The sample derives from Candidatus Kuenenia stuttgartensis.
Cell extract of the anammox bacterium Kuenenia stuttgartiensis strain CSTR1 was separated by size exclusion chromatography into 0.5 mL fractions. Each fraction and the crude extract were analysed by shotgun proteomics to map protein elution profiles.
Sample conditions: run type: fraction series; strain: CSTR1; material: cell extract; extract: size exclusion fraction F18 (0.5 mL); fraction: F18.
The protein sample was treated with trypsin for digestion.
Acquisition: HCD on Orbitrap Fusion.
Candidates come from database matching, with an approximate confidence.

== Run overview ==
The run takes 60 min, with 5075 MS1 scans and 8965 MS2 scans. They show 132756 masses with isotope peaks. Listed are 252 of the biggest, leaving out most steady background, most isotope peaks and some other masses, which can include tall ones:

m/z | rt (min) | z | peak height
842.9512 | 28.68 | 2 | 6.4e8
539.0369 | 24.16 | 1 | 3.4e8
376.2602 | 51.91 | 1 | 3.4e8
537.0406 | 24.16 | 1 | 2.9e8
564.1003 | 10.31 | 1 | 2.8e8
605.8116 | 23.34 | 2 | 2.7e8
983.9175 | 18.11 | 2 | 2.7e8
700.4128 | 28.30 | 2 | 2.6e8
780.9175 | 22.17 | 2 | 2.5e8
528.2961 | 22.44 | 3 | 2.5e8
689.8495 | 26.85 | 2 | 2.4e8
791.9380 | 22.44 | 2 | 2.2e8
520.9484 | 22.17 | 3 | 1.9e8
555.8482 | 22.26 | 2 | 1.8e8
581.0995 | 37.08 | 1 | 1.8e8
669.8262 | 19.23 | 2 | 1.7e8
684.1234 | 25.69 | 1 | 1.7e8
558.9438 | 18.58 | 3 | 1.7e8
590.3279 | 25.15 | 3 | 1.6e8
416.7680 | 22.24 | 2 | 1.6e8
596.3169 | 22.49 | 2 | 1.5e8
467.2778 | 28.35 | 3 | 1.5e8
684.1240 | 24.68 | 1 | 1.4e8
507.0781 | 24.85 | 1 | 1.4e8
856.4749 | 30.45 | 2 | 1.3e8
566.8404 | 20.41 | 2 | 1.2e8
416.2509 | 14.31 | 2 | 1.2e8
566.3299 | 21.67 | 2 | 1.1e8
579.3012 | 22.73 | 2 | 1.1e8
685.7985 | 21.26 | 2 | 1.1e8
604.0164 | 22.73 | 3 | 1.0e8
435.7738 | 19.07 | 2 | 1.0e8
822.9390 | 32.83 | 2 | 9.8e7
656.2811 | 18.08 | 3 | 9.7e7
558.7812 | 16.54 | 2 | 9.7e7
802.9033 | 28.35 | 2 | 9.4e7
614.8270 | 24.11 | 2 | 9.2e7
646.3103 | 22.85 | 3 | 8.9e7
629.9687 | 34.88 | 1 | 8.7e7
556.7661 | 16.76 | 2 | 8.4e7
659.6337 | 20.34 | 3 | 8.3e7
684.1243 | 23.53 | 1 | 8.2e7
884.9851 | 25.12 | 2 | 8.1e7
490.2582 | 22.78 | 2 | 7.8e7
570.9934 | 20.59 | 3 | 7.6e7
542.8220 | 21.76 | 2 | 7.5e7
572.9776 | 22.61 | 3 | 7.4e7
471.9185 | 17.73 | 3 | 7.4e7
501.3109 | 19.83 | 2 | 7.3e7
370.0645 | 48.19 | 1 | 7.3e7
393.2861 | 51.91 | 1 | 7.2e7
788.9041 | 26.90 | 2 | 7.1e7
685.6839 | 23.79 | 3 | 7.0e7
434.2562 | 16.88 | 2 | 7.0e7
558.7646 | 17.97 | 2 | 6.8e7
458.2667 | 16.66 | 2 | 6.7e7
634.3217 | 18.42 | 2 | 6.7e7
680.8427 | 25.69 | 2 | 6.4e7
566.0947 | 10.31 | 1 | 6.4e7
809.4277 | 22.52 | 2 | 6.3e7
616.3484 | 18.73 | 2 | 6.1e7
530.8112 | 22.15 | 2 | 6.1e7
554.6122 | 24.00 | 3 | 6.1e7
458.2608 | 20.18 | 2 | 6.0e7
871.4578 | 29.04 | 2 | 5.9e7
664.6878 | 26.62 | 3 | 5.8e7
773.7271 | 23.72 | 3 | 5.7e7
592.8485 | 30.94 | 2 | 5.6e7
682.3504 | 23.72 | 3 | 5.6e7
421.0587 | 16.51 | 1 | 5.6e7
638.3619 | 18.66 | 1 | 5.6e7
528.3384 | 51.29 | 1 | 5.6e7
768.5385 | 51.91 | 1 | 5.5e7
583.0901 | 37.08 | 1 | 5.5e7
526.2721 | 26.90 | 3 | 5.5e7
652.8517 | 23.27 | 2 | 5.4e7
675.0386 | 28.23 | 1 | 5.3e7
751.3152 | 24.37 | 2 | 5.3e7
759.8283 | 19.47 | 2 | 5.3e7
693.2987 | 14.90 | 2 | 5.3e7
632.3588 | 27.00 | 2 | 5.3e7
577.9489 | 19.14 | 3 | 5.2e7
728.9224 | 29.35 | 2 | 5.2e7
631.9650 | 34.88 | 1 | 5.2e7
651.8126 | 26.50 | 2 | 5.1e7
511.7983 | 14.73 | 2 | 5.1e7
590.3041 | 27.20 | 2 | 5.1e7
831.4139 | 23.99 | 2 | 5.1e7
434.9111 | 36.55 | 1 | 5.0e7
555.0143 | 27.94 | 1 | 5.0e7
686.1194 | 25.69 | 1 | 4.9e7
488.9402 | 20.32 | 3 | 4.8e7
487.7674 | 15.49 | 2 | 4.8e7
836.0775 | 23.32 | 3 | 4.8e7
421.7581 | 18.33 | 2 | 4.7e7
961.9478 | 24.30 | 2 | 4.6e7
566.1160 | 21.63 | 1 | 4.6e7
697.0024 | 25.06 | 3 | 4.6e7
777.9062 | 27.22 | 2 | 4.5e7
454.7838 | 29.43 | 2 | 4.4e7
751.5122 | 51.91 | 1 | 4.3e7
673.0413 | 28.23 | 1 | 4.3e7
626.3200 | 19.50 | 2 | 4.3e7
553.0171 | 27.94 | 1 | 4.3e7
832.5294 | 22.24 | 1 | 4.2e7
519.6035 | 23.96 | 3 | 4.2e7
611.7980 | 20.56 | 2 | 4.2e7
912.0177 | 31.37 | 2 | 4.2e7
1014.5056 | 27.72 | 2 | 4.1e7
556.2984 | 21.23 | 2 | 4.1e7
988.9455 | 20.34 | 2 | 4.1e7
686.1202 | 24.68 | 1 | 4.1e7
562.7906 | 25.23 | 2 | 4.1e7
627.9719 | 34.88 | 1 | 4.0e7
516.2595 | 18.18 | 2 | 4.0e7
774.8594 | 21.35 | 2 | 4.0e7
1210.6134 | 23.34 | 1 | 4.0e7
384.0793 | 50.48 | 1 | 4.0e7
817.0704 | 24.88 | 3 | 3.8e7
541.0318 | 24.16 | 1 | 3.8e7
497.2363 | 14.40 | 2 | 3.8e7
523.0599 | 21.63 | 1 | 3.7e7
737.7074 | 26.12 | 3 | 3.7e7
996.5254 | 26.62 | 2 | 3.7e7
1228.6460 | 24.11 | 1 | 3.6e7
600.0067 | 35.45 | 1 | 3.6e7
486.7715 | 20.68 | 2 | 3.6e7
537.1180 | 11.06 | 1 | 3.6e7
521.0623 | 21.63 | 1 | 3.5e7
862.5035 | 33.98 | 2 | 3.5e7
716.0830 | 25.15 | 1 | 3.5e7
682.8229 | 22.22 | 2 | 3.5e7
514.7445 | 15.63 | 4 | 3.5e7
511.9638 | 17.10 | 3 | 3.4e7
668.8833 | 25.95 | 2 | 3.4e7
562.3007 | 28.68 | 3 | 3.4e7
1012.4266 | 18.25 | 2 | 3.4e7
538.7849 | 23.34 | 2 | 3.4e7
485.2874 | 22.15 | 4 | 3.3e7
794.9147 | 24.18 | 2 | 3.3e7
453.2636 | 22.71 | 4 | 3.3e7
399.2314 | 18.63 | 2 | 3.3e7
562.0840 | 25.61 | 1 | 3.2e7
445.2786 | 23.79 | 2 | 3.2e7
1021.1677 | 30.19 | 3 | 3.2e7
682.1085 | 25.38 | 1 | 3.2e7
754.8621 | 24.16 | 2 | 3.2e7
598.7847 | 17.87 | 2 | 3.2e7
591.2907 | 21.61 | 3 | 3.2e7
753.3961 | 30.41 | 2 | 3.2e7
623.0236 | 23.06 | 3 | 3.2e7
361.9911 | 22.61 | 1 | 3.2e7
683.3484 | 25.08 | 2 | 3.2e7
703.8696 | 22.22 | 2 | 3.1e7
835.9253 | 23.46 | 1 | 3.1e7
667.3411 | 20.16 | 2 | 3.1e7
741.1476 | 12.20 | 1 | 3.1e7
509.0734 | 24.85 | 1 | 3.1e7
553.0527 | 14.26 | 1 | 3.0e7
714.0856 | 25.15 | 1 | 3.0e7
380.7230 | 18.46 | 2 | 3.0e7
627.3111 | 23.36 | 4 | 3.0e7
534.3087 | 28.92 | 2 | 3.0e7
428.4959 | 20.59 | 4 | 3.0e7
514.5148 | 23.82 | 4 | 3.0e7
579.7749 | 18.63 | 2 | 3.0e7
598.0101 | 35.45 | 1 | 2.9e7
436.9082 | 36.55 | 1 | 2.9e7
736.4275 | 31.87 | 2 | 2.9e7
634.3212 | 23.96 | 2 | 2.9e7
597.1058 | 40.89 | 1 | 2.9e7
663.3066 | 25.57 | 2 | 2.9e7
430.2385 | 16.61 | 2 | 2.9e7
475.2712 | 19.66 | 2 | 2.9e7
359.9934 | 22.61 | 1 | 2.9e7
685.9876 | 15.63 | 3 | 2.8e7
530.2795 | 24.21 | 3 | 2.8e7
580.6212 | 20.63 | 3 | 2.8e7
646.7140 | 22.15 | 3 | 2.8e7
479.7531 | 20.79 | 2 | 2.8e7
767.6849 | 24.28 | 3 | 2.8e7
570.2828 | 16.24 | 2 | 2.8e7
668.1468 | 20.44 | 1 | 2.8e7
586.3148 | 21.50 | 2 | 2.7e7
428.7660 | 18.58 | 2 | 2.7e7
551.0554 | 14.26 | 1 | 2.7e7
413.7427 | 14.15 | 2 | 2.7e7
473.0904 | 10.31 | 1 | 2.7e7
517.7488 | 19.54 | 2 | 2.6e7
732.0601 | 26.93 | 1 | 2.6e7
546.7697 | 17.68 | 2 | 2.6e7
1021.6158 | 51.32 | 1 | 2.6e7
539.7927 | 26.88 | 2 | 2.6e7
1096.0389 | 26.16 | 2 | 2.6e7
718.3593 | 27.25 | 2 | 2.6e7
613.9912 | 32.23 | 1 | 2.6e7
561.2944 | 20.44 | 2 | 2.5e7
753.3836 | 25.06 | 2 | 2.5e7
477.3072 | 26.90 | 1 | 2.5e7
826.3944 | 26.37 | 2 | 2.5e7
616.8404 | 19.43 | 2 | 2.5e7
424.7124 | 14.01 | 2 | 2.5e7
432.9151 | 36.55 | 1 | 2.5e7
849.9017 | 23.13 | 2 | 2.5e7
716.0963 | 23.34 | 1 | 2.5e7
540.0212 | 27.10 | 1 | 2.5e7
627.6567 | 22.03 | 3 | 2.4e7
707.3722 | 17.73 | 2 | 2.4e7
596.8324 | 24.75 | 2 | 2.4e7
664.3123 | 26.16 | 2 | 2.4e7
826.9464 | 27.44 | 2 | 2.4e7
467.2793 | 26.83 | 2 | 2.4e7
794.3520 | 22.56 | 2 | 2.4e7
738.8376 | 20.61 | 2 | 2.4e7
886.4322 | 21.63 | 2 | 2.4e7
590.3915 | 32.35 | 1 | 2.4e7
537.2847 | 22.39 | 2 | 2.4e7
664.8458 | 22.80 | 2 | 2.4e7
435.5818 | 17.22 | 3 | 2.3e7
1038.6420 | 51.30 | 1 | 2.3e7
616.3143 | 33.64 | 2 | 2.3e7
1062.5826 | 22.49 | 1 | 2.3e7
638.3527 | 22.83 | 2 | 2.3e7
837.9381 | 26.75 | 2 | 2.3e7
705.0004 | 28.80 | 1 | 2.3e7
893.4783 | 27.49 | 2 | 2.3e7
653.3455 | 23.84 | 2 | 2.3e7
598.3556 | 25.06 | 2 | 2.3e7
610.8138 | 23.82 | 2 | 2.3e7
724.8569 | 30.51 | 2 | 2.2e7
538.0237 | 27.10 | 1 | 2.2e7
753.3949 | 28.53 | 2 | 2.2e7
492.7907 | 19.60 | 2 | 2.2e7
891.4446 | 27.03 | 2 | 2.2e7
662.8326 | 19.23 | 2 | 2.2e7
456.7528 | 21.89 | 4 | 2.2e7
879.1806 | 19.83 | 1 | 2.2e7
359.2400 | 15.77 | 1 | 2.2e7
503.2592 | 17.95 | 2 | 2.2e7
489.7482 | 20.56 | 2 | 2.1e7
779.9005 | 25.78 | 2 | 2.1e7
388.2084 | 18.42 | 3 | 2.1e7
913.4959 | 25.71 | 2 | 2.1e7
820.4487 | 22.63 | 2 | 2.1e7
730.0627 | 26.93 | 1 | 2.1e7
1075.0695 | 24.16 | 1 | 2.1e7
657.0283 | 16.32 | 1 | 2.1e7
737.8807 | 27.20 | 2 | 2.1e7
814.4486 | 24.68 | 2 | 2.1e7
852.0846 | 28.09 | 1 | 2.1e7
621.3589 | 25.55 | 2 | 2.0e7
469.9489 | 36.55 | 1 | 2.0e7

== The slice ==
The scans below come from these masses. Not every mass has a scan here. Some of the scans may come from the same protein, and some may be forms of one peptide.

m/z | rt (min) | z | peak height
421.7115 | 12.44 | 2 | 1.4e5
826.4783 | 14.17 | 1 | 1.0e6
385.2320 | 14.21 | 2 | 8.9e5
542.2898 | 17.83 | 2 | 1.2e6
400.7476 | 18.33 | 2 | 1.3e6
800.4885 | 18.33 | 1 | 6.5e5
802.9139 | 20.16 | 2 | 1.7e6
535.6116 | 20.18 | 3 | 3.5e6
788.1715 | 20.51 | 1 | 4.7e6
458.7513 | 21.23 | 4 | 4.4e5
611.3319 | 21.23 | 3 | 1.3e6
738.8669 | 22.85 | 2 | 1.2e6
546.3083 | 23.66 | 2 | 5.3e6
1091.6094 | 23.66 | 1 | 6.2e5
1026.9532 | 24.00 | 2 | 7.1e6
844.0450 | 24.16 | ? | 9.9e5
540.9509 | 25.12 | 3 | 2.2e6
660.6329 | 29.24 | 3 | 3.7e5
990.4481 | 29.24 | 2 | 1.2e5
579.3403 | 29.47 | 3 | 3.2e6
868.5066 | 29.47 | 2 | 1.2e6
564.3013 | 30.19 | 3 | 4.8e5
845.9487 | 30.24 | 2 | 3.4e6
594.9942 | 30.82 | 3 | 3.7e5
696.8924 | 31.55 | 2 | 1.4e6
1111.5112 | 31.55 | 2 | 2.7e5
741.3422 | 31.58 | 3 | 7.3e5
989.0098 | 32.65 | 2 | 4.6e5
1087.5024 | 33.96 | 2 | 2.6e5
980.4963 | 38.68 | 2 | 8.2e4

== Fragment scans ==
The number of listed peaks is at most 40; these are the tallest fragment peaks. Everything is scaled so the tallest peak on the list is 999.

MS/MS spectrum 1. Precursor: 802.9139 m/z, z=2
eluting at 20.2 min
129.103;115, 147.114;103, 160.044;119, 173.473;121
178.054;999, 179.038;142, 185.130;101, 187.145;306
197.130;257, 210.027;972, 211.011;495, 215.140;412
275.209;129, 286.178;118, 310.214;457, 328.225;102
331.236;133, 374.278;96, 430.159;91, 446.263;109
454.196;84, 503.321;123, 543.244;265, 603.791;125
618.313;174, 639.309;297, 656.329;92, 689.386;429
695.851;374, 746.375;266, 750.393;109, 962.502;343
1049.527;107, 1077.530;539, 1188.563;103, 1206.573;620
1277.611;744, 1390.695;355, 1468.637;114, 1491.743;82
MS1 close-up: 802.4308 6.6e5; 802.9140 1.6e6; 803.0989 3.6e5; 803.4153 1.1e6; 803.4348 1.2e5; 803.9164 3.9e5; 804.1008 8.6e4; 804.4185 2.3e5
Identified fragments: y1 +K = 147.11 | y2 +K = 275.21 | y3 +V = 374.28 | y4 +E = 503.32 | y6 +GE = 689.39 | y8 +C(+57.02)I = 962.50 | y9 +D = 1077.53 | y10 +E = 1206.57 | y10 2+ = 603.79 | y11 +A = 1277.61 | y11 2+ = 639.31 | y12 +L = 1390.70 | y12 2+ = 695.85 | y13 +T = 1491.74 | y13 2+ = 746.38 | b2 +IT = 215.14 | b3 +L = 328.23 | y1-H2O = 129.10 | y10-H2O = 1188.56 | b2-H2O = 197.13 | b3-H2O = 310.21 | a2 = 187.15 | internal LA = 185.13 | internal TLA = 286.18
Top candidate: ITLAEDC(+57.02)IGEEVKK
Posterior probability: 99%
Other candidates: none found
From: Phosphoglycerate kinase (Pgk, Q1PZ80, Kuenenia stuttgartiensis)

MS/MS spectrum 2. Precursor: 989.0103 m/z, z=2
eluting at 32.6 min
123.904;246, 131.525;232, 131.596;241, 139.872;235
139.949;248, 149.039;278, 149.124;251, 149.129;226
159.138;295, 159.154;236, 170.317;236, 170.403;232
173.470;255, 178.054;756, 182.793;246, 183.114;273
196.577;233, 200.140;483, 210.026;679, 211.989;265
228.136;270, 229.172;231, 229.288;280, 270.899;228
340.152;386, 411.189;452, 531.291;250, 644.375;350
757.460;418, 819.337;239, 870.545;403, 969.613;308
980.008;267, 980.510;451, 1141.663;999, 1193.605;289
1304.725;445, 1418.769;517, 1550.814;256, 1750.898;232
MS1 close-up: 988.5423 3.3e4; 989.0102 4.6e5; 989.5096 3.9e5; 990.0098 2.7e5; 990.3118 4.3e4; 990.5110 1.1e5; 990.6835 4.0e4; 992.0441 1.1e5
Identified fragments: y4 = 531.29 | y5 +L = 644.38 | y6 +L = 757.46 | y7 +L = 870.55 | y8 +V = 969.61 | y10 +GD = 1141.66 | y11 +Y = 1304.73 | y12 +N = 1418.77 | b2 +QV = 228.14 | b3-NH3 = 340.15 | b4-NH3 = 411.19 | b7-NH3 = 819.34 | a2 = 200.14 | p-H2O 2+ = 980.01 | p-H2O 2+ isotope = 980.51
Top candidate: QVEAMNYGDVLLLENLR
Posterior probability: 99%
Other candidates: none found
From: Phosphoglycerate kinase (Pgk, Q1PZ80, Kuenenia stuttgartiensis)

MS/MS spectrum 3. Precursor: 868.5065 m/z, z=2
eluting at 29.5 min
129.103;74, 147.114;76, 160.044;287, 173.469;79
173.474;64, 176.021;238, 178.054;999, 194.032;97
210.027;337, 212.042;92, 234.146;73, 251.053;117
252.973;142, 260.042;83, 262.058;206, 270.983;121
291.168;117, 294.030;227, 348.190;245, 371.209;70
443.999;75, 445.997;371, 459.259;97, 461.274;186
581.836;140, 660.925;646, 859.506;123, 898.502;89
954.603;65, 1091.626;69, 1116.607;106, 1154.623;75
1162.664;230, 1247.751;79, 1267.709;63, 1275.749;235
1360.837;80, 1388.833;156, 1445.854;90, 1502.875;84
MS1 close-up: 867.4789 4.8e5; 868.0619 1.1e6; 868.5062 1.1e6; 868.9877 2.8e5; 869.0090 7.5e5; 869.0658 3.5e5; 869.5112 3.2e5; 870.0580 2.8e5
Identified fragments: y1 +K = 147.11 | y2 +S = 234.15 | y3 +G = 291.17 | y4 +G = 348.19 | y5 +L = 461.27 | y10 = 954.60 | y13 2+ +PIR = 660.93 | b10 = 1091.63 | b11 +A = 1162.66 | b11 2+ = 581.84 | b12 +I = 1275.75 | b13 +L = 1388.83 | b14 +G = 1445.85 | b15 +G = 1502.88 | y1-H2O = 129.10 | a12 = 1247.75 | a13 = 1360.84 | p-H2O 2+ = 859.51
Top candidate: SVNDPIRPVIAILGGSK
Posterior probability: 99%
Other candidates: none found
From: Phosphoglycerate kinase (Pgk, Q1PZ80, Kuenenia stuttgartiensis)
Another precursor seems to contribute: ALWVIAANPAASLPNTK (2+), giving b3 = 371.21 | y4 = 459.26 | y9 = 898.50 | y12 = 1154.62 | y13 = 1267.71

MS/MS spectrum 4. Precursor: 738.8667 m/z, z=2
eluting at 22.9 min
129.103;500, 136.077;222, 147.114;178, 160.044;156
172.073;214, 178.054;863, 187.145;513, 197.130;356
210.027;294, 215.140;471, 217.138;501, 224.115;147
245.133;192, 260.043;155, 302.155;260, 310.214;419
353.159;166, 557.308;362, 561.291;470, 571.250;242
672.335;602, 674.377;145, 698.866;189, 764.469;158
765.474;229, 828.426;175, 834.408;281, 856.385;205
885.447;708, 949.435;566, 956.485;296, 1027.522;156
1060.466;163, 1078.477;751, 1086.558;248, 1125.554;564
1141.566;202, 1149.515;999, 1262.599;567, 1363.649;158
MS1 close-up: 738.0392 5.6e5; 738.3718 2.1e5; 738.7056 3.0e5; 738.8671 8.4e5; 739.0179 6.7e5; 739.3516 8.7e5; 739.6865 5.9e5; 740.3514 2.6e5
Relative to scan 1, the neutral mass is about 128.09 Da lighter. Shared peaks include scan 1's b2 and y1. Moved by the same mass: scan 1's y6 to 561.29 (y5 here), y8 to 834.41 (y7 here), y9 to 949.44 (y8 here), y10 to 1078.48 (y9 here), y11 to 1149.52 (y10 here).
Identified fragments: y1 +K = 147.11 | y5 = 561.29 | y6 +I = 674.38 | y7 +C(+57.02) = 834.41 | y8 +D = 949.44 | y9 +E = 1078.48 | y10 +A = 1149.52 | y11 +L = 1262.60 | y12 +T = 1363.65 | b2 +IT = 215.14 | y1-H2O = 129.10 | y9-H2O = 1060.47 | b2-H2O = 197.13 | b3-H2O = 310.21 | a2 = 187.15
Top candidate: ITLAEDC(+57.02)IGEEVK
Posterior probability: 99%
Other candidates: none found
From: Phosphoglycerate kinase (Pgk, Q1PZ80, Kuenenia stuttgartiensis)

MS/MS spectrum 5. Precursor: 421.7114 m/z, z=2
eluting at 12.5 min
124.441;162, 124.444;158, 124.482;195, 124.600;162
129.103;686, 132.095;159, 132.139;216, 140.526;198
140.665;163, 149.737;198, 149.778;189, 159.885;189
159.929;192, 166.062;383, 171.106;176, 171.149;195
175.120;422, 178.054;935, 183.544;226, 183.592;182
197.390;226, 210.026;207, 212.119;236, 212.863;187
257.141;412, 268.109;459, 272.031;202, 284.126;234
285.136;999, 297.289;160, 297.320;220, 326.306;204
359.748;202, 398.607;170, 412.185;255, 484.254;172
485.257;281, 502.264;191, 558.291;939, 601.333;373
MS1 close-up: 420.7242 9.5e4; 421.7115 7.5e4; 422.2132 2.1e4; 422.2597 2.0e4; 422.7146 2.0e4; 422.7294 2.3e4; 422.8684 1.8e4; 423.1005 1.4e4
Identified fragments: y5 = 558.29 | b2 +FH = 285.14 | y1-H2O = 129.10 | a2 = 257.14 | internal PGE = 284.13 | internal PGEQ = 412.19
Top candidate: FHPGEQK
Posterior probability: 50%
Other candidates: none found
From: Phosphoglycerate kinase (Pgk, Q1PZ80, Kuenenia stuttgartiensis), if the peptide is right

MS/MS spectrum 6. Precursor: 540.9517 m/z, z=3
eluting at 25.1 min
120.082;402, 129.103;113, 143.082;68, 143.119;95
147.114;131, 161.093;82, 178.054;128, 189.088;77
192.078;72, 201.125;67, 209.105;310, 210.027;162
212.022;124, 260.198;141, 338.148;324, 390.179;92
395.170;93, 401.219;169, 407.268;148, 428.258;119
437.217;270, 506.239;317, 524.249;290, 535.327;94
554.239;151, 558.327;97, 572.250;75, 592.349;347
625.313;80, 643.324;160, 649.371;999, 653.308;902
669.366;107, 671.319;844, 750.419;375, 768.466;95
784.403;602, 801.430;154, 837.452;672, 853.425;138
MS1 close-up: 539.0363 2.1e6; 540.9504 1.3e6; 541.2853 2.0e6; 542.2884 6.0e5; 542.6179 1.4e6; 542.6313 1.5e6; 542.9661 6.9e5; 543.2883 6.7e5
Identified fragments: y1 +K = 147.11 | y2 +L = 260.20 | y3 +F = 407.27 | y5 +GA = 535.33 | y6 +G = 592.35 | y7 +G = 649.37 | y8 +T = 750.42 | y9 +S = 837.45 | b2 +AH = 209.11 | b3 +E = 338.15 | b4 +V = 437.22 | b5 +S = 524.25 | b6 +F = 671.32 | b7 +I = 784.40 | y1-H2O = 129.10 | b5-H2O = 506.24 | b6-H2O = 653.31 | b8-H2O = 853.43 | a6 = 643.32 | internal ST-CO = 161.09 | internal ST = 189.09 | internal IS = 201.13 | imm F = 120.08
Top candidate: AHEVSFISTGGGAFLK
Posterior probability: 99%
Other candidates: none found
From: Phosphoglycerate kinase (Pgk, Q1PZ80, Kuenenia stuttgartiensis)

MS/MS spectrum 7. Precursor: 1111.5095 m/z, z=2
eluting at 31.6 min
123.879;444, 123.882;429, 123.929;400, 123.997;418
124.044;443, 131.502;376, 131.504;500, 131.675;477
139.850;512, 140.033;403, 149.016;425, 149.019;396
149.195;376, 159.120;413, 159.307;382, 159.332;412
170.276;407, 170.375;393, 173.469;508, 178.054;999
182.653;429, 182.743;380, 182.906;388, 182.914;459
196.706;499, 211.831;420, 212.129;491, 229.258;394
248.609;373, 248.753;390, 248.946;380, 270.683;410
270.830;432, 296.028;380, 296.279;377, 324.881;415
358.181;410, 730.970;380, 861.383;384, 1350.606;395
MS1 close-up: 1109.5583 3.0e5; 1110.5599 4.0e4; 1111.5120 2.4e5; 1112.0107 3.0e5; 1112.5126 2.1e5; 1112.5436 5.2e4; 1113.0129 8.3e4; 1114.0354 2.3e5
Identified fragments: y7 = 861.38 | y11 = 1350.61
Top candidate: ELAGLC(+57.02)DLFVQDAFGNC(+57.02)HR
Posterior probability: 60%
Other candidates: none found
From: Phosphoglycerate kinase (Pgk, Q1PZ80, Kuenenia stuttgartiensis), if the peptide is right

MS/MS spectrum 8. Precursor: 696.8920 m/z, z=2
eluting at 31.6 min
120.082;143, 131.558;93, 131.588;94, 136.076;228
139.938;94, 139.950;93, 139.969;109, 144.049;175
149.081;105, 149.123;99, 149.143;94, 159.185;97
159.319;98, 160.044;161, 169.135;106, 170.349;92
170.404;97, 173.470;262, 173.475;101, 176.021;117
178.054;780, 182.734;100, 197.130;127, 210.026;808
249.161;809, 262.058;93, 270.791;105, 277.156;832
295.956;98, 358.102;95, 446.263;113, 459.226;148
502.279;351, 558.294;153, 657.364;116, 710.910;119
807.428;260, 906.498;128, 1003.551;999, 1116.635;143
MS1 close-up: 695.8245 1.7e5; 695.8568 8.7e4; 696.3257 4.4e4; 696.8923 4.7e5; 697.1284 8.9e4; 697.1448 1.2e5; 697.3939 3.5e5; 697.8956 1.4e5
Identified fragments: y4 = 446.26 | y7 +DFV = 807.43 | y8 +V = 906.50 | y9 +P = 1003.55 | y9 2+ = 502.28 | y10 +L = 1116.64 | b2 +LY = 277.16 | a2 = 249.16 | internal PV-CO = 169.14 | internal PV = 197.13 | internal PVDF = 459.23 | internal PVDFV = 558.29 | internal PVDFVV = 657.36 | imm F = 120.08 | imm Y = 136.08
Top candidate: LYLPVDFVVAEK
Posterior probability: 90%
Other candidates: none found
From: Phosphoglycerate kinase (Pgk, Q1PZ80, Kuenenia stuttgartiensis)

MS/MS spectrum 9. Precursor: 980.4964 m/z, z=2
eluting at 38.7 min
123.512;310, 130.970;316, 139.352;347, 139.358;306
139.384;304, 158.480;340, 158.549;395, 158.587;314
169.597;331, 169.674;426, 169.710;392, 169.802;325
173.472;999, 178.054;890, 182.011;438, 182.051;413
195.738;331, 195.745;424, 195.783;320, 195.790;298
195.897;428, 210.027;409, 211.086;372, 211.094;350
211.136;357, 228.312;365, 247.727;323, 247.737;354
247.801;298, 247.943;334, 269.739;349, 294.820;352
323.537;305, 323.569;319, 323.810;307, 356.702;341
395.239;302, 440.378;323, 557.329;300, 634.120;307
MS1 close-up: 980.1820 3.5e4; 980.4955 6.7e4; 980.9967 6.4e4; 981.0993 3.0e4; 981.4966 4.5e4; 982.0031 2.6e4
Identified fragments: none
Top candidate: (-17.03)-QVEAMNYGDVLLLENLR
Posterior probability: 60%
Other candidates: none found
From: Phosphoglycerate kinase (Pgk, Q1PZ80, Kuenenia stuttgartiensis), if the peptide is right

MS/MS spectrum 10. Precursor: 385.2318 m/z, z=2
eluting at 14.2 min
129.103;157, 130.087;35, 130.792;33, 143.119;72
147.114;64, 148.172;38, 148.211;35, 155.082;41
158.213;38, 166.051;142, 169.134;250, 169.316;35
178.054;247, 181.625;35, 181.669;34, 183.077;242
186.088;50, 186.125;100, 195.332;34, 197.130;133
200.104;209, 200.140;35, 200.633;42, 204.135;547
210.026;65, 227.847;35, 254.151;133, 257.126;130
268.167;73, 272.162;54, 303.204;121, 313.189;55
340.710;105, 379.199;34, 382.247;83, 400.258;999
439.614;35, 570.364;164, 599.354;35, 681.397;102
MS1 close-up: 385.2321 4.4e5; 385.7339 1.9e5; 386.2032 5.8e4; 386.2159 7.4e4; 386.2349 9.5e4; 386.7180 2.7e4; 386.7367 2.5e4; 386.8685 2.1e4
Identified fragments: y1 +K = 147.11 | y2 +G = 204.14 | y3 +V = 303.20 | y4 +P = 400.26 | y4 2+ = 200.63 | y6 +GI = 570.36 | b2 +AQ = 200.10 | b3 +G = 257.13 | y1-H2O = 129.10 | y1-NH3 = 130.09 | y2-H2O = 186.13 | y4-H2O = 382.25 | y7-NH3 = 681.40 | b2-NH3 = 183.08 | internal PV-CO = 169.13 | internal QG = 186.09 | internal PV = 197.13 | internal PVG = 254.15 | internal GIP = 268.17
Top candidate: AQGIPVGK
Posterior probability: 99%
Other candidates: none found
From: Phosphoglycerate kinase (Pgk, Q1PZ80, Kuenenia stuttgartiensis)

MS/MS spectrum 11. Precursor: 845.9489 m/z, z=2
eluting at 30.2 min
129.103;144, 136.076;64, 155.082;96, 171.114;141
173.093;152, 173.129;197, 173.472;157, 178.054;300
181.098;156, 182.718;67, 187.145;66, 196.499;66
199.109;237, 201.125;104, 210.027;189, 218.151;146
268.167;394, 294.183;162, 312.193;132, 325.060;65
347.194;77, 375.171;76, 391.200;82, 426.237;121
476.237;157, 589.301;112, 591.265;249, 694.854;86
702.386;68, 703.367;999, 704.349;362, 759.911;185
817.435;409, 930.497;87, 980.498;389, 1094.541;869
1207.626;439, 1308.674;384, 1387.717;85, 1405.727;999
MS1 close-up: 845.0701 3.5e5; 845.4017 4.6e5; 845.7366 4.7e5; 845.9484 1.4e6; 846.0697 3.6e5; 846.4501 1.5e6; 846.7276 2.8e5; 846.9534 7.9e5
Identified fragments: y2 +AK = 218.15 | y3 +E = 347.19 | y4 +E = 476.24 | y5 +D = 591.27 | y6 +L = 704.35 | y7 +L = 817.44 | y8 +Y = 980.50 | y9 +N = 1094.54 | y10 +I = 1207.63 | y11 +T = 1308.67 | y12 +P = 1405.73 | y12 2+ = 703.37 | y13 2+ +L = 759.91 | b2 +AT = 173.09 | y1-H2O = 129.10 | y2-NH3 = 201.13 | y12-H2O = 1387.72 | y12-NH3 2+ = 694.85 | b2-H2O = 155.08 | b3-H2O = 268.17 | internal PT-CO = 171.11 | internal PT-H2O = 181.10 | internal PT = 199.11 | internal TLP-H2O = 294.18 | internal TLP = 312.19 | internal INY = 391.20 | internal PTIN = 426.24 | internal PTINY = 589.30 | internal PTINYL = 702.39 | imm Y = 136.08
Top candidate: ATLPTINYLLDEEAK
Posterior probability: 99%
Other candidates: none found
From: Phosphoglycerate kinase (Pgk, Q1PZ80, Kuenenia stuttgartiensis)

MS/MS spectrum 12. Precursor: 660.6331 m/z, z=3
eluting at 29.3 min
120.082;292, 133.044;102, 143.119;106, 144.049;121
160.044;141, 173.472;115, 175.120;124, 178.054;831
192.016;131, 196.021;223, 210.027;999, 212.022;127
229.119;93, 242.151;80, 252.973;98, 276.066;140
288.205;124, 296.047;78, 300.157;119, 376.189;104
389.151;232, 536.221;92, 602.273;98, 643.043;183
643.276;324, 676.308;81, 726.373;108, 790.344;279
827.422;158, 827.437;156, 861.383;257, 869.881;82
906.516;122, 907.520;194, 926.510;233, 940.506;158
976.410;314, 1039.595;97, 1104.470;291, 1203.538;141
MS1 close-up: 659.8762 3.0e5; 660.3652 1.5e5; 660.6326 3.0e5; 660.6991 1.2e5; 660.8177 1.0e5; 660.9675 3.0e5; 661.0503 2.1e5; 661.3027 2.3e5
Identified fragments: y1 +R = 175.12 | y5 = 643.28 | y6 +F = 790.34 | y7 +A = 861.38 | y8 +D = 976.41 | y9 +Q = 1104.47 | y10 +V = 1203.54 | y10 2+ = 602.27 | y14 2+ = 869.88 | b3 +AGL = 242.15 | internal DLF = 376.19 | internal LC(+57.02)D = 389.15 | internal C(+57.02)DLF = 536.22 | imm F = 120.08 | imm C(cam) = 133.04
Top candidate: AGLC(+57.02)DLFVQDAFGNC(+57.02)HR
Posterior probability: 99%
Other candidates: none found
From: Phosphoglycerate kinase (Pgk, Q1PZ80, Kuenenia stuttgartiensis)

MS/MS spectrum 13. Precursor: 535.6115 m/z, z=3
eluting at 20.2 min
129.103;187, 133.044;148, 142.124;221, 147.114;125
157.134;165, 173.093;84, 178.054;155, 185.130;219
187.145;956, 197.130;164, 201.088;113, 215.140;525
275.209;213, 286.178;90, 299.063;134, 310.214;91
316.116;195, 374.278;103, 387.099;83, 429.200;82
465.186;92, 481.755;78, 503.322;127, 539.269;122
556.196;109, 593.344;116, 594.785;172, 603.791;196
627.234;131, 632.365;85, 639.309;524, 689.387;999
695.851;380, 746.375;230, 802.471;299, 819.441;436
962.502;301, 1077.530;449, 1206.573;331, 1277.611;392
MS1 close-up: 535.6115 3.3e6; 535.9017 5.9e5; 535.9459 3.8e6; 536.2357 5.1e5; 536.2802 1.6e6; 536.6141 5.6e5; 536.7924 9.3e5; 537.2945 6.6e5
The same neutral mass as scan 1, in a different charge state and at about the same time. Shared peaks include scan 1's y8, y9, y10, y10 2+, y11, y11 2+, y12 2+ and y13 2+.
Identified fragments: y1 +K = 147.11 | y2 +K = 275.21 | y3 +V = 374.28 | y4 +E = 503.32 | y5 +E = 632.37 | y6 +G = 689.39 | y7 +I = 802.47 | y8 +C(+57.02) = 962.50 | y8 2+ = 481.76 | y9 +D = 1077.53 | y9 2+ = 539.27 | y10 +E = 1206.57 | y10 2+ = 603.79 | y11 +A = 1277.61 | y11 2+ = 639.31 | y12 2+ +L = 695.85 | y13 2+ +T = 746.38 | b2 +IT = 215.14 | y1-H2O = 129.10 | y10-H2O 2+ = 594.79 | b2-H2O = 197.13 | b3-H2O = 310.21 | a2 = 187.15 | internal LA-CO = 157.13 | internal AE-CO = 173.09 | internal LA = 185.13 | internal AE = 201.09 | internal TLA = 286.18 | internal AED = 316.12 | internal LAED = 429.20 | imm C(cam) = 133.04
Top candidate: ITLAEDC(+57.02)IGEEVKK
Posterior probability: 99%
Other candidates: none found
From: Phosphoglycerate kinase (Pgk, Q1PZ80, Kuenenia stuttgartiensis)

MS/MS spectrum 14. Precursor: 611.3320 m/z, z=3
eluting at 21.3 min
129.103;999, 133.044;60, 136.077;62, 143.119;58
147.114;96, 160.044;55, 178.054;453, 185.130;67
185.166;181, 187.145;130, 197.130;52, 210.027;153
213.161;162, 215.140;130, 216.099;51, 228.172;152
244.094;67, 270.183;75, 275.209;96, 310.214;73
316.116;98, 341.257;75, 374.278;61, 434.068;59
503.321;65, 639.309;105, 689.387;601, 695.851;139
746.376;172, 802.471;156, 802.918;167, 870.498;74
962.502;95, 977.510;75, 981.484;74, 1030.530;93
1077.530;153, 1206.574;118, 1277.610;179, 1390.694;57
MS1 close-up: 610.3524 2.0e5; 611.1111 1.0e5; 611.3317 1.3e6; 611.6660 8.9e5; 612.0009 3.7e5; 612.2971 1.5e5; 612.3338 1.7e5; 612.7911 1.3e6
Compared with scan 1, this peptide measures about 227.16 Da heavier. Recurring here: that scan's y8, y9, y10, y11, y11 2+, y12, y12 2+ and y13 2+.
Identified fragments: y1 +K = 147.11 | y2 +K = 275.21 | y3 +V = 374.28 | y4 +E = 503.32 | y6 +GE = 689.39 | y7 +I = 802.47 | y8 +C(+57.02) = 962.50 | y9 +D = 1077.53 | y10 +E = 1206.57 | y11 +A = 1277.61 | y11 2+ = 639.31 | y12 +L = 1390.69 | y12 2+ = 695.85 | y13 2+ +T = 746.38 | y14 2+ +I = 802.92 | b2 +VK = 228.17 | b3 +I = 341.26 | b8 = 870.50 | b9 +C(+57.02) = 1030.53 | y1-H2O = 129.10 | internal LA = 185.13 | internal IT-CO = 187.15 | internal IT-H2O = 197.13 | internal IT = 215.14 | internal AED = 316.12 | imm C(cam) = 133.04
Top candidate: VKITLAEDC(+57.02)IGEEVKK
Posterior probability: 99%
Other candidates: none found
From: Phosphoglycerate kinase (Pgk, Q1PZ80, Kuenenia stuttgartiensis)

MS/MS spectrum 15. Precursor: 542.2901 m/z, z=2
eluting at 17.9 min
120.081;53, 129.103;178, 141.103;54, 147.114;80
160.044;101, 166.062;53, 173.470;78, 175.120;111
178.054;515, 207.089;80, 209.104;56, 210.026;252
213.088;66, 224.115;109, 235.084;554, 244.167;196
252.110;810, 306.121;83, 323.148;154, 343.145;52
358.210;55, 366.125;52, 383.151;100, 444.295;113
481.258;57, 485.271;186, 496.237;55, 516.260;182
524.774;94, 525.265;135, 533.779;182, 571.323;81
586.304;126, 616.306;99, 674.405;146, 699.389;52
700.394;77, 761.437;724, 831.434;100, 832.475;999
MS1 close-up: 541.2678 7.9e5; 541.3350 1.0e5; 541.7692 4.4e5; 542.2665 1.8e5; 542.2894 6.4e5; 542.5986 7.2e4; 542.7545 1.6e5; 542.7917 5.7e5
Identified fragments: y1 +R = 175.12 | y4 +GIV = 444.30 | y6 +MV = 674.41 | y7 +S = 761.44 | y8 +A = 832.48 | y9 2+ +H = 485.27 | b2 +NH = 252.11 | b3 +A = 323.15 | b2-NH3 = 235.08 | b3-NH3 = 306.12 | a2 = 224.12 | p-NH3 2+ = 533.78 | internal HA = 209.10
Top candidate: NHASMVGIVR
Posterior probability: 99%
Other candidates: none found
From: Phosphoglycerate kinase (Pgk, Q1PZ80, Kuenenia stuttgartiensis)
Another precursor seems to contribute: NHMLPMNPK (2+), giving y1 = 147.11 | y2 = 244.17 | y3 = 358.21 | b3 = 383.15 | b4 = 496.24 | y5 = 586.30 | y6 = 699.39

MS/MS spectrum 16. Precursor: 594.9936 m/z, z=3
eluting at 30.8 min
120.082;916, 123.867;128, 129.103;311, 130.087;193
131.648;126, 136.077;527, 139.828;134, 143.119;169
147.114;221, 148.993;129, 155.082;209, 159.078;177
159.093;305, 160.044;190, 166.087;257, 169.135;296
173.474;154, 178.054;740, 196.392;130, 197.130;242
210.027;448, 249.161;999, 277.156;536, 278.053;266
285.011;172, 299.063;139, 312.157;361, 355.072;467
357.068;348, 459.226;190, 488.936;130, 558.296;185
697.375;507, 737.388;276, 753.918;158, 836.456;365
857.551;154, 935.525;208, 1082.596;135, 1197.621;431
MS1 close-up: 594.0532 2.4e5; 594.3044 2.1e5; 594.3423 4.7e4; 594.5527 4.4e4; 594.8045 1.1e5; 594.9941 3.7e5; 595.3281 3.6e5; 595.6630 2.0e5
Relative to scan 8, the neutral mass is about 390.19 Da heavier. Shared peaks include scan 8's b2. Moved by the same mass, divided by the ion's charge: scan 8's y4 to 836.46 (y7 here), y7 to 1197.62 (y10 here), y9 2+ to 697.38 (y12 2+ here).
Identified fragments: y1 +K = 147.11 | y6 = 737.39 | y7 +V = 836.46 | y8 +V = 935.53 | y9 +F = 1082.60 | y10 +D = 1197.62 | y12 2+ +PV = 697.38 | y13 2+ +L = 753.92 | b2 +LY = 277.16 | y1-H2O = 129.10 | y1-NH3 = 130.09 | a2 = 249.16 | internal PV-CO = 169.14 | internal PV = 197.13 | internal PVD = 312.16 | internal PVDF = 459.23 | internal PVDFV = 558.30 | imm F = 120.08 | imm Y = 136.08
Top candidate: LYLPVDFVVAEKFDK
Posterior probability: 99%
Other candidates: none found
From: Phosphoglycerate kinase (Pgk, Q1PZ80, Kuenenia stuttgartiensis)

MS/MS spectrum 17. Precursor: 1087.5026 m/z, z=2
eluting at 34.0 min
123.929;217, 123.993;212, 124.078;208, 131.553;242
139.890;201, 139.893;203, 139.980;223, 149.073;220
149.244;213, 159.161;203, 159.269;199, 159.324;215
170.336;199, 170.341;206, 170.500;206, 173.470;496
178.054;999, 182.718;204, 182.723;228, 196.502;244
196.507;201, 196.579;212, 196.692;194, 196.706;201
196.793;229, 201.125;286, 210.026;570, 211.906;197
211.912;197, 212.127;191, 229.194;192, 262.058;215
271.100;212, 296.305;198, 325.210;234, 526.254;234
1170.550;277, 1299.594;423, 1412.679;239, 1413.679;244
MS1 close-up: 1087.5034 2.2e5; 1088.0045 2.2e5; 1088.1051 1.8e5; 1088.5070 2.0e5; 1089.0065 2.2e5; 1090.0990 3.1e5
Identified fragments: y4 = 526.25 | y10 = 1170.55 | y11 +E = 1299.59 | y12 +I = 1412.68 | b2 +SL = 201.13 | y12 isotope = 1413.68
Top candidate: SLVEDSMIETANNLMDYTK
Posterior probability: 90%
Other candidates: none found
From: Phosphoglycerate kinase (Pgk, Q1PZ80, Kuenenia stuttgartiensis)

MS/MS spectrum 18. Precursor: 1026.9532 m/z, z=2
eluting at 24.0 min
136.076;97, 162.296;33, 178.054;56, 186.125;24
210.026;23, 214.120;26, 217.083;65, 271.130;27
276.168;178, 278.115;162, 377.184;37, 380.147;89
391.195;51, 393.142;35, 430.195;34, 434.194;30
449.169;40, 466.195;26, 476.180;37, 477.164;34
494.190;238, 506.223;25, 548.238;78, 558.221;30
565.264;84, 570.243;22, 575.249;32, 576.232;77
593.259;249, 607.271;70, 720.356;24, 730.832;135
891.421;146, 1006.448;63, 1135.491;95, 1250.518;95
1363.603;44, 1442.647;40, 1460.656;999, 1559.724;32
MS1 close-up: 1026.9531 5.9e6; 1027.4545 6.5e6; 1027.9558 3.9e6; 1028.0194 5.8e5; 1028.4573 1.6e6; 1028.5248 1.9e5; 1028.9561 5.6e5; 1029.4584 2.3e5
Identified fragments: y2 +TR = 276.17 | y3 +D = 391.20 | y4 +D = 506.22 | y5 +T = 607.27 | y6 +I = 720.36 | y8 +GN = 891.42 | y9 +D = 1006.45 | y10 +E = 1135.49 | y11 +D = 1250.52 | y12 +L = 1363.60 | y13 +P = 1460.66 | y13 2+ = 730.83 | y14 +V = 1559.72 | b2 +TD = 217.08 | b3 +Y = 380.15 | b4 +N = 494.19 | b5 +V = 593.26 | y13-H2O = 1442.65 | b4-H2O = 476.18 | b4-NH3 = 477.16 | b5-H2O = 575.25 | b5-NH3 = 576.23 | a4 = 466.20 | a5 = 565.26 | internal NV-CO = 186.13 | internal NV = 214.12 | internal YN = 278.12 | internal YNV = 377.18 | internal DYN = 393.14 | internal PLDED = 570.24 | imm Y = 136.08
Top candidate: TDYNVPLDEDGNITDDTR
Posterior probability: 99%
Other candidates: none found
From: Phosphoglycerate kinase (Pgk, Q1PZ80, Kuenenia stuttgartiensis)

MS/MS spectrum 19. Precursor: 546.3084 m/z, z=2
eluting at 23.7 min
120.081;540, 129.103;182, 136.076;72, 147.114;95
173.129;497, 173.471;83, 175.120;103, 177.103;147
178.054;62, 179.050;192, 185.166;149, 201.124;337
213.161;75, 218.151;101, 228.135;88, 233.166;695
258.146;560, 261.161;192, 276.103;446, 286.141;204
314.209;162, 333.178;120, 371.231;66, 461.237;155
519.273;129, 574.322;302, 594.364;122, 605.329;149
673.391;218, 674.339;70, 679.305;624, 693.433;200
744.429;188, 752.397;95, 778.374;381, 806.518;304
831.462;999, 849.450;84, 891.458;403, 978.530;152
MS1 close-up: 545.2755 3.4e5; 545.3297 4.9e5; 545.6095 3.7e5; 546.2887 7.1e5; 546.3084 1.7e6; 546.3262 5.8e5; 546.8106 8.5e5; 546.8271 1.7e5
Identified fragments: y1 +K = 147.11 | y2 +A = 218.15 | y3 +D = 333.18 | y4 +Q = 461.24 | y5 +L = 574.32 | y6 +V = 673.39 | y7 +A = 744.43 | y8 +S = 831.46 | y9 +F = 978.53 | b2 +LF = 261.16 | y1-H2O = 129.10 | y2-NH3 = 201.12 | a2 = 233.17 | internal VL-CO = 185.17 | internal VL = 213.16 | internal SAV = 258.15 | internal SAVL = 371.23 | imm F = 120.08
Top candidate: LFSAVLQDAK
Posterior probability: 99%
Other candidates: none found
From: Phosphoglycerate kinase (Pgk, Q1PZ80, Kuenenia stuttgartiensis)

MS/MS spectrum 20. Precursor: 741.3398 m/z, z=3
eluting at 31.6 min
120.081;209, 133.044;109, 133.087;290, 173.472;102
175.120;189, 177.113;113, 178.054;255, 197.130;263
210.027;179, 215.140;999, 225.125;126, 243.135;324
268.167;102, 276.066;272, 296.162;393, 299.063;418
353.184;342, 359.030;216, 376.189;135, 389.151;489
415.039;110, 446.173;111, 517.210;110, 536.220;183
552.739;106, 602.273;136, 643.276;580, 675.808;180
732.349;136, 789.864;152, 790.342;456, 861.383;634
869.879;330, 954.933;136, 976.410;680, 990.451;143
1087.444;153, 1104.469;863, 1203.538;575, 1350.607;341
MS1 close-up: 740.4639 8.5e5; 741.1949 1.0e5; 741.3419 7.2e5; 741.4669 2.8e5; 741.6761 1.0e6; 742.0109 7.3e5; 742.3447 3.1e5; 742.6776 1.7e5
Relative to scan 12, the neutral mass is about 242.12 Da heavier. Recurring here: that scan's y5, y6, y7, y8, y9, y10, y10 2+ and y14 2+.
Identified fragments: y1 +R = 175.12 | y5 = 643.28 | y6 +F = 790.34 | y7 +A = 861.38 | y8 +D = 976.41 | y9 +Q = 1104.47 | y9 2+ = 552.74 | y10 +V = 1203.54 | y10 2+ = 602.27 | y11 +F = 1350.61 | y11 2+ = 675.81 | y12 2+ +L = 732.35 | y13 2+ +D = 789.86 | y14 2+ +C(+57.02) = 869.88 | y16 2+ +GL = 954.93 | y17 2+ +A = 990.45 | b2 +EL = 243.14 | y9-NH3 = 1087.44 | b2-H2O = 225.13 | b3-H2O = 296.16 | b4-H2O = 353.18 | a2 = 215.14 | internal C(+57.02)D = 276.07 | internal DLF = 376.19 | internal LC(+57.02)D = 389.15 | internal GLC(+57.02)D = 446.17 | internal C(+57.02)DLF = 536.22 | imm F = 120.08 | imm C(cam) = 133.04
Top candidate: ELAGLC(+57.02)DLFVQDAFGNC(+57.02)HR
Posterior probability: 99%
Other candidates: none found
From: Phosphoglycerate kinase (Pgk, Q1PZ80, Kuenenia stuttgartiensis)

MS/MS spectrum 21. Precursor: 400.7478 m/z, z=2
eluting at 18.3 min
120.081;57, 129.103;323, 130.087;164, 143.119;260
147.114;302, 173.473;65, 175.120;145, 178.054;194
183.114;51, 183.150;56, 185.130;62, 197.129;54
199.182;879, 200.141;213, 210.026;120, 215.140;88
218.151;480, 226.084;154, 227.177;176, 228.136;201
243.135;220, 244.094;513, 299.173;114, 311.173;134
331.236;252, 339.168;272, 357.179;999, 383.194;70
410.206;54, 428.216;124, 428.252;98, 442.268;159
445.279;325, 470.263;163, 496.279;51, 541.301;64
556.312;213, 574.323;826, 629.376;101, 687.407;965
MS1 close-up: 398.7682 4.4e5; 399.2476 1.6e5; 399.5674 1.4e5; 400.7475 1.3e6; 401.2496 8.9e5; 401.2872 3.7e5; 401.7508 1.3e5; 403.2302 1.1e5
Identified fragments: y1 +K = 147.11 | y2 +A = 218.15 | y3 +L = 331.24 | y4 +N = 445.28 | y5 +E = 574.32 | y6 +L = 687.41 | b2 +IL = 227.18 | b4 +EN = 470.26 | y1-H2O = 129.10 | y1-NH3 = 130.09 | y2-H2O = 200.14 | y4-NH3 = 428.25 | y5-H2O = 556.31 | a2 = 199.18 | a4 = 442.27 | internal LA = 185.13 | internal LE-CO = 215.14 | internal EN-H2O = 226.08 | internal NL = 228.14 | internal LE = 243.14 | internal EN = 244.09 | internal NLA = 299.17 | internal LEN-H2O = 339.17 | internal LEN = 357.18 | internal ENLA = 428.22
Top candidate: ILENLAK
Posterior probability: 98%
Other candidates: none found
From: Phosphoglycerate kinase (Pgk, Q1PZ80, Kuenenia stuttgartiensis)

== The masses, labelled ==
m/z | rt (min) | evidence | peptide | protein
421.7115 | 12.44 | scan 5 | FHPGEQK (uncertain) | Pgk, if the peptide is right
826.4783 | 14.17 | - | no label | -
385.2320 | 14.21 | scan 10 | AQGIPVGK | Pgk
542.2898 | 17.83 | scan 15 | NHASMVGIVR | Pgk
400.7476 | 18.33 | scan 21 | ILENLAK | Pgk
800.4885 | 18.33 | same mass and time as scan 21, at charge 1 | ILENLAK | Pgk
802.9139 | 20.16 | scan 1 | ITLAEDC(+57.02)IGEEVKK | Pgk
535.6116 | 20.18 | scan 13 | ITLAEDC(+57.02)IGEEVKK | Pgk
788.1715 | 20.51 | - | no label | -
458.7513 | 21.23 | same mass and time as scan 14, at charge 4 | VKITLAEDC(+57.02)IGEEVKK | Pgk
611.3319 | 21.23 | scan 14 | VKITLAEDC(+57.02)IGEEVKK | Pgk
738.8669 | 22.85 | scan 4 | ITLAEDC(+57.02)IGEEVK | Pgk
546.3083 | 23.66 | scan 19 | LFSAVLQDAK | Pgk
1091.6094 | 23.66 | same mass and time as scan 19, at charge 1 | LFSAVLQDAK | Pgk
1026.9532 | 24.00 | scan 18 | TDYNVPLDEDGNITDDTR | Pgk
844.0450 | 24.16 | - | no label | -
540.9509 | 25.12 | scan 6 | AHEVSFISTGGGAFLK | Pgk
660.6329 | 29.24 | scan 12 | AGLC(+57.02)DLFVQDAFGNC(+57.02)HR | Pgk
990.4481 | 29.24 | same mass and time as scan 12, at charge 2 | AGLC(+57.02)DLFVQDAFGNC(+57.02)HR | Pgk
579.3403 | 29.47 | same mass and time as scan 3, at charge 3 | SVNDPIRPVIAILGGSK | Pgk
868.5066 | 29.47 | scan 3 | SVNDPIRPVIAILGGSK | Pgk
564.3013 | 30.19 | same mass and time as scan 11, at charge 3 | ATLPTINYLLDEEAK | Pgk
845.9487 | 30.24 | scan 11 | ATLPTINYLLDEEAK | Pgk
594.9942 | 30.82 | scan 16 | LYLPVDFVVAEKFDK | Pgk
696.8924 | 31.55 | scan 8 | LYLPVDFVVAEK | Pgk
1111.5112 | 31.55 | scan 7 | ELAGLC(+57.02)DLFVQDAFGNC(+57.02)HR (uncertain) | Pgk, if the peptide is right
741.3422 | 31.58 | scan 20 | ELAGLC(+57.02)DLFVQDAFGNC(+57.02)HR | Pgk
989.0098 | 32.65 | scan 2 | QVEAMNYGDVLLLENLR | Pgk
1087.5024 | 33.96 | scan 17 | SLVEDSMIETANNLMDYTK | Pgk
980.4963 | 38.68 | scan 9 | (-17.03)-QVEAMNYGDVLLLENLR (uncertain) | Pgk, if the peptide is right

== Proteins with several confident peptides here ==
- Scans 1, 2, 3, 4, 6, 8, 10, 11, 12, 13, 14, 15, 16, 17, 18, 19, 20 and 21: 17 peptides of Phosphoglycerate kinase (Pgk, Q1PZ80, Kuenenia stuttgartiensis). These scans cover residues 20-37, 40-54, 88-120, 135-163, 183-199, 206-212, 230-256, 262-276, 304-313 and 364-379 of its 397 residues. Scans 5, 7 and 9 may belong here too.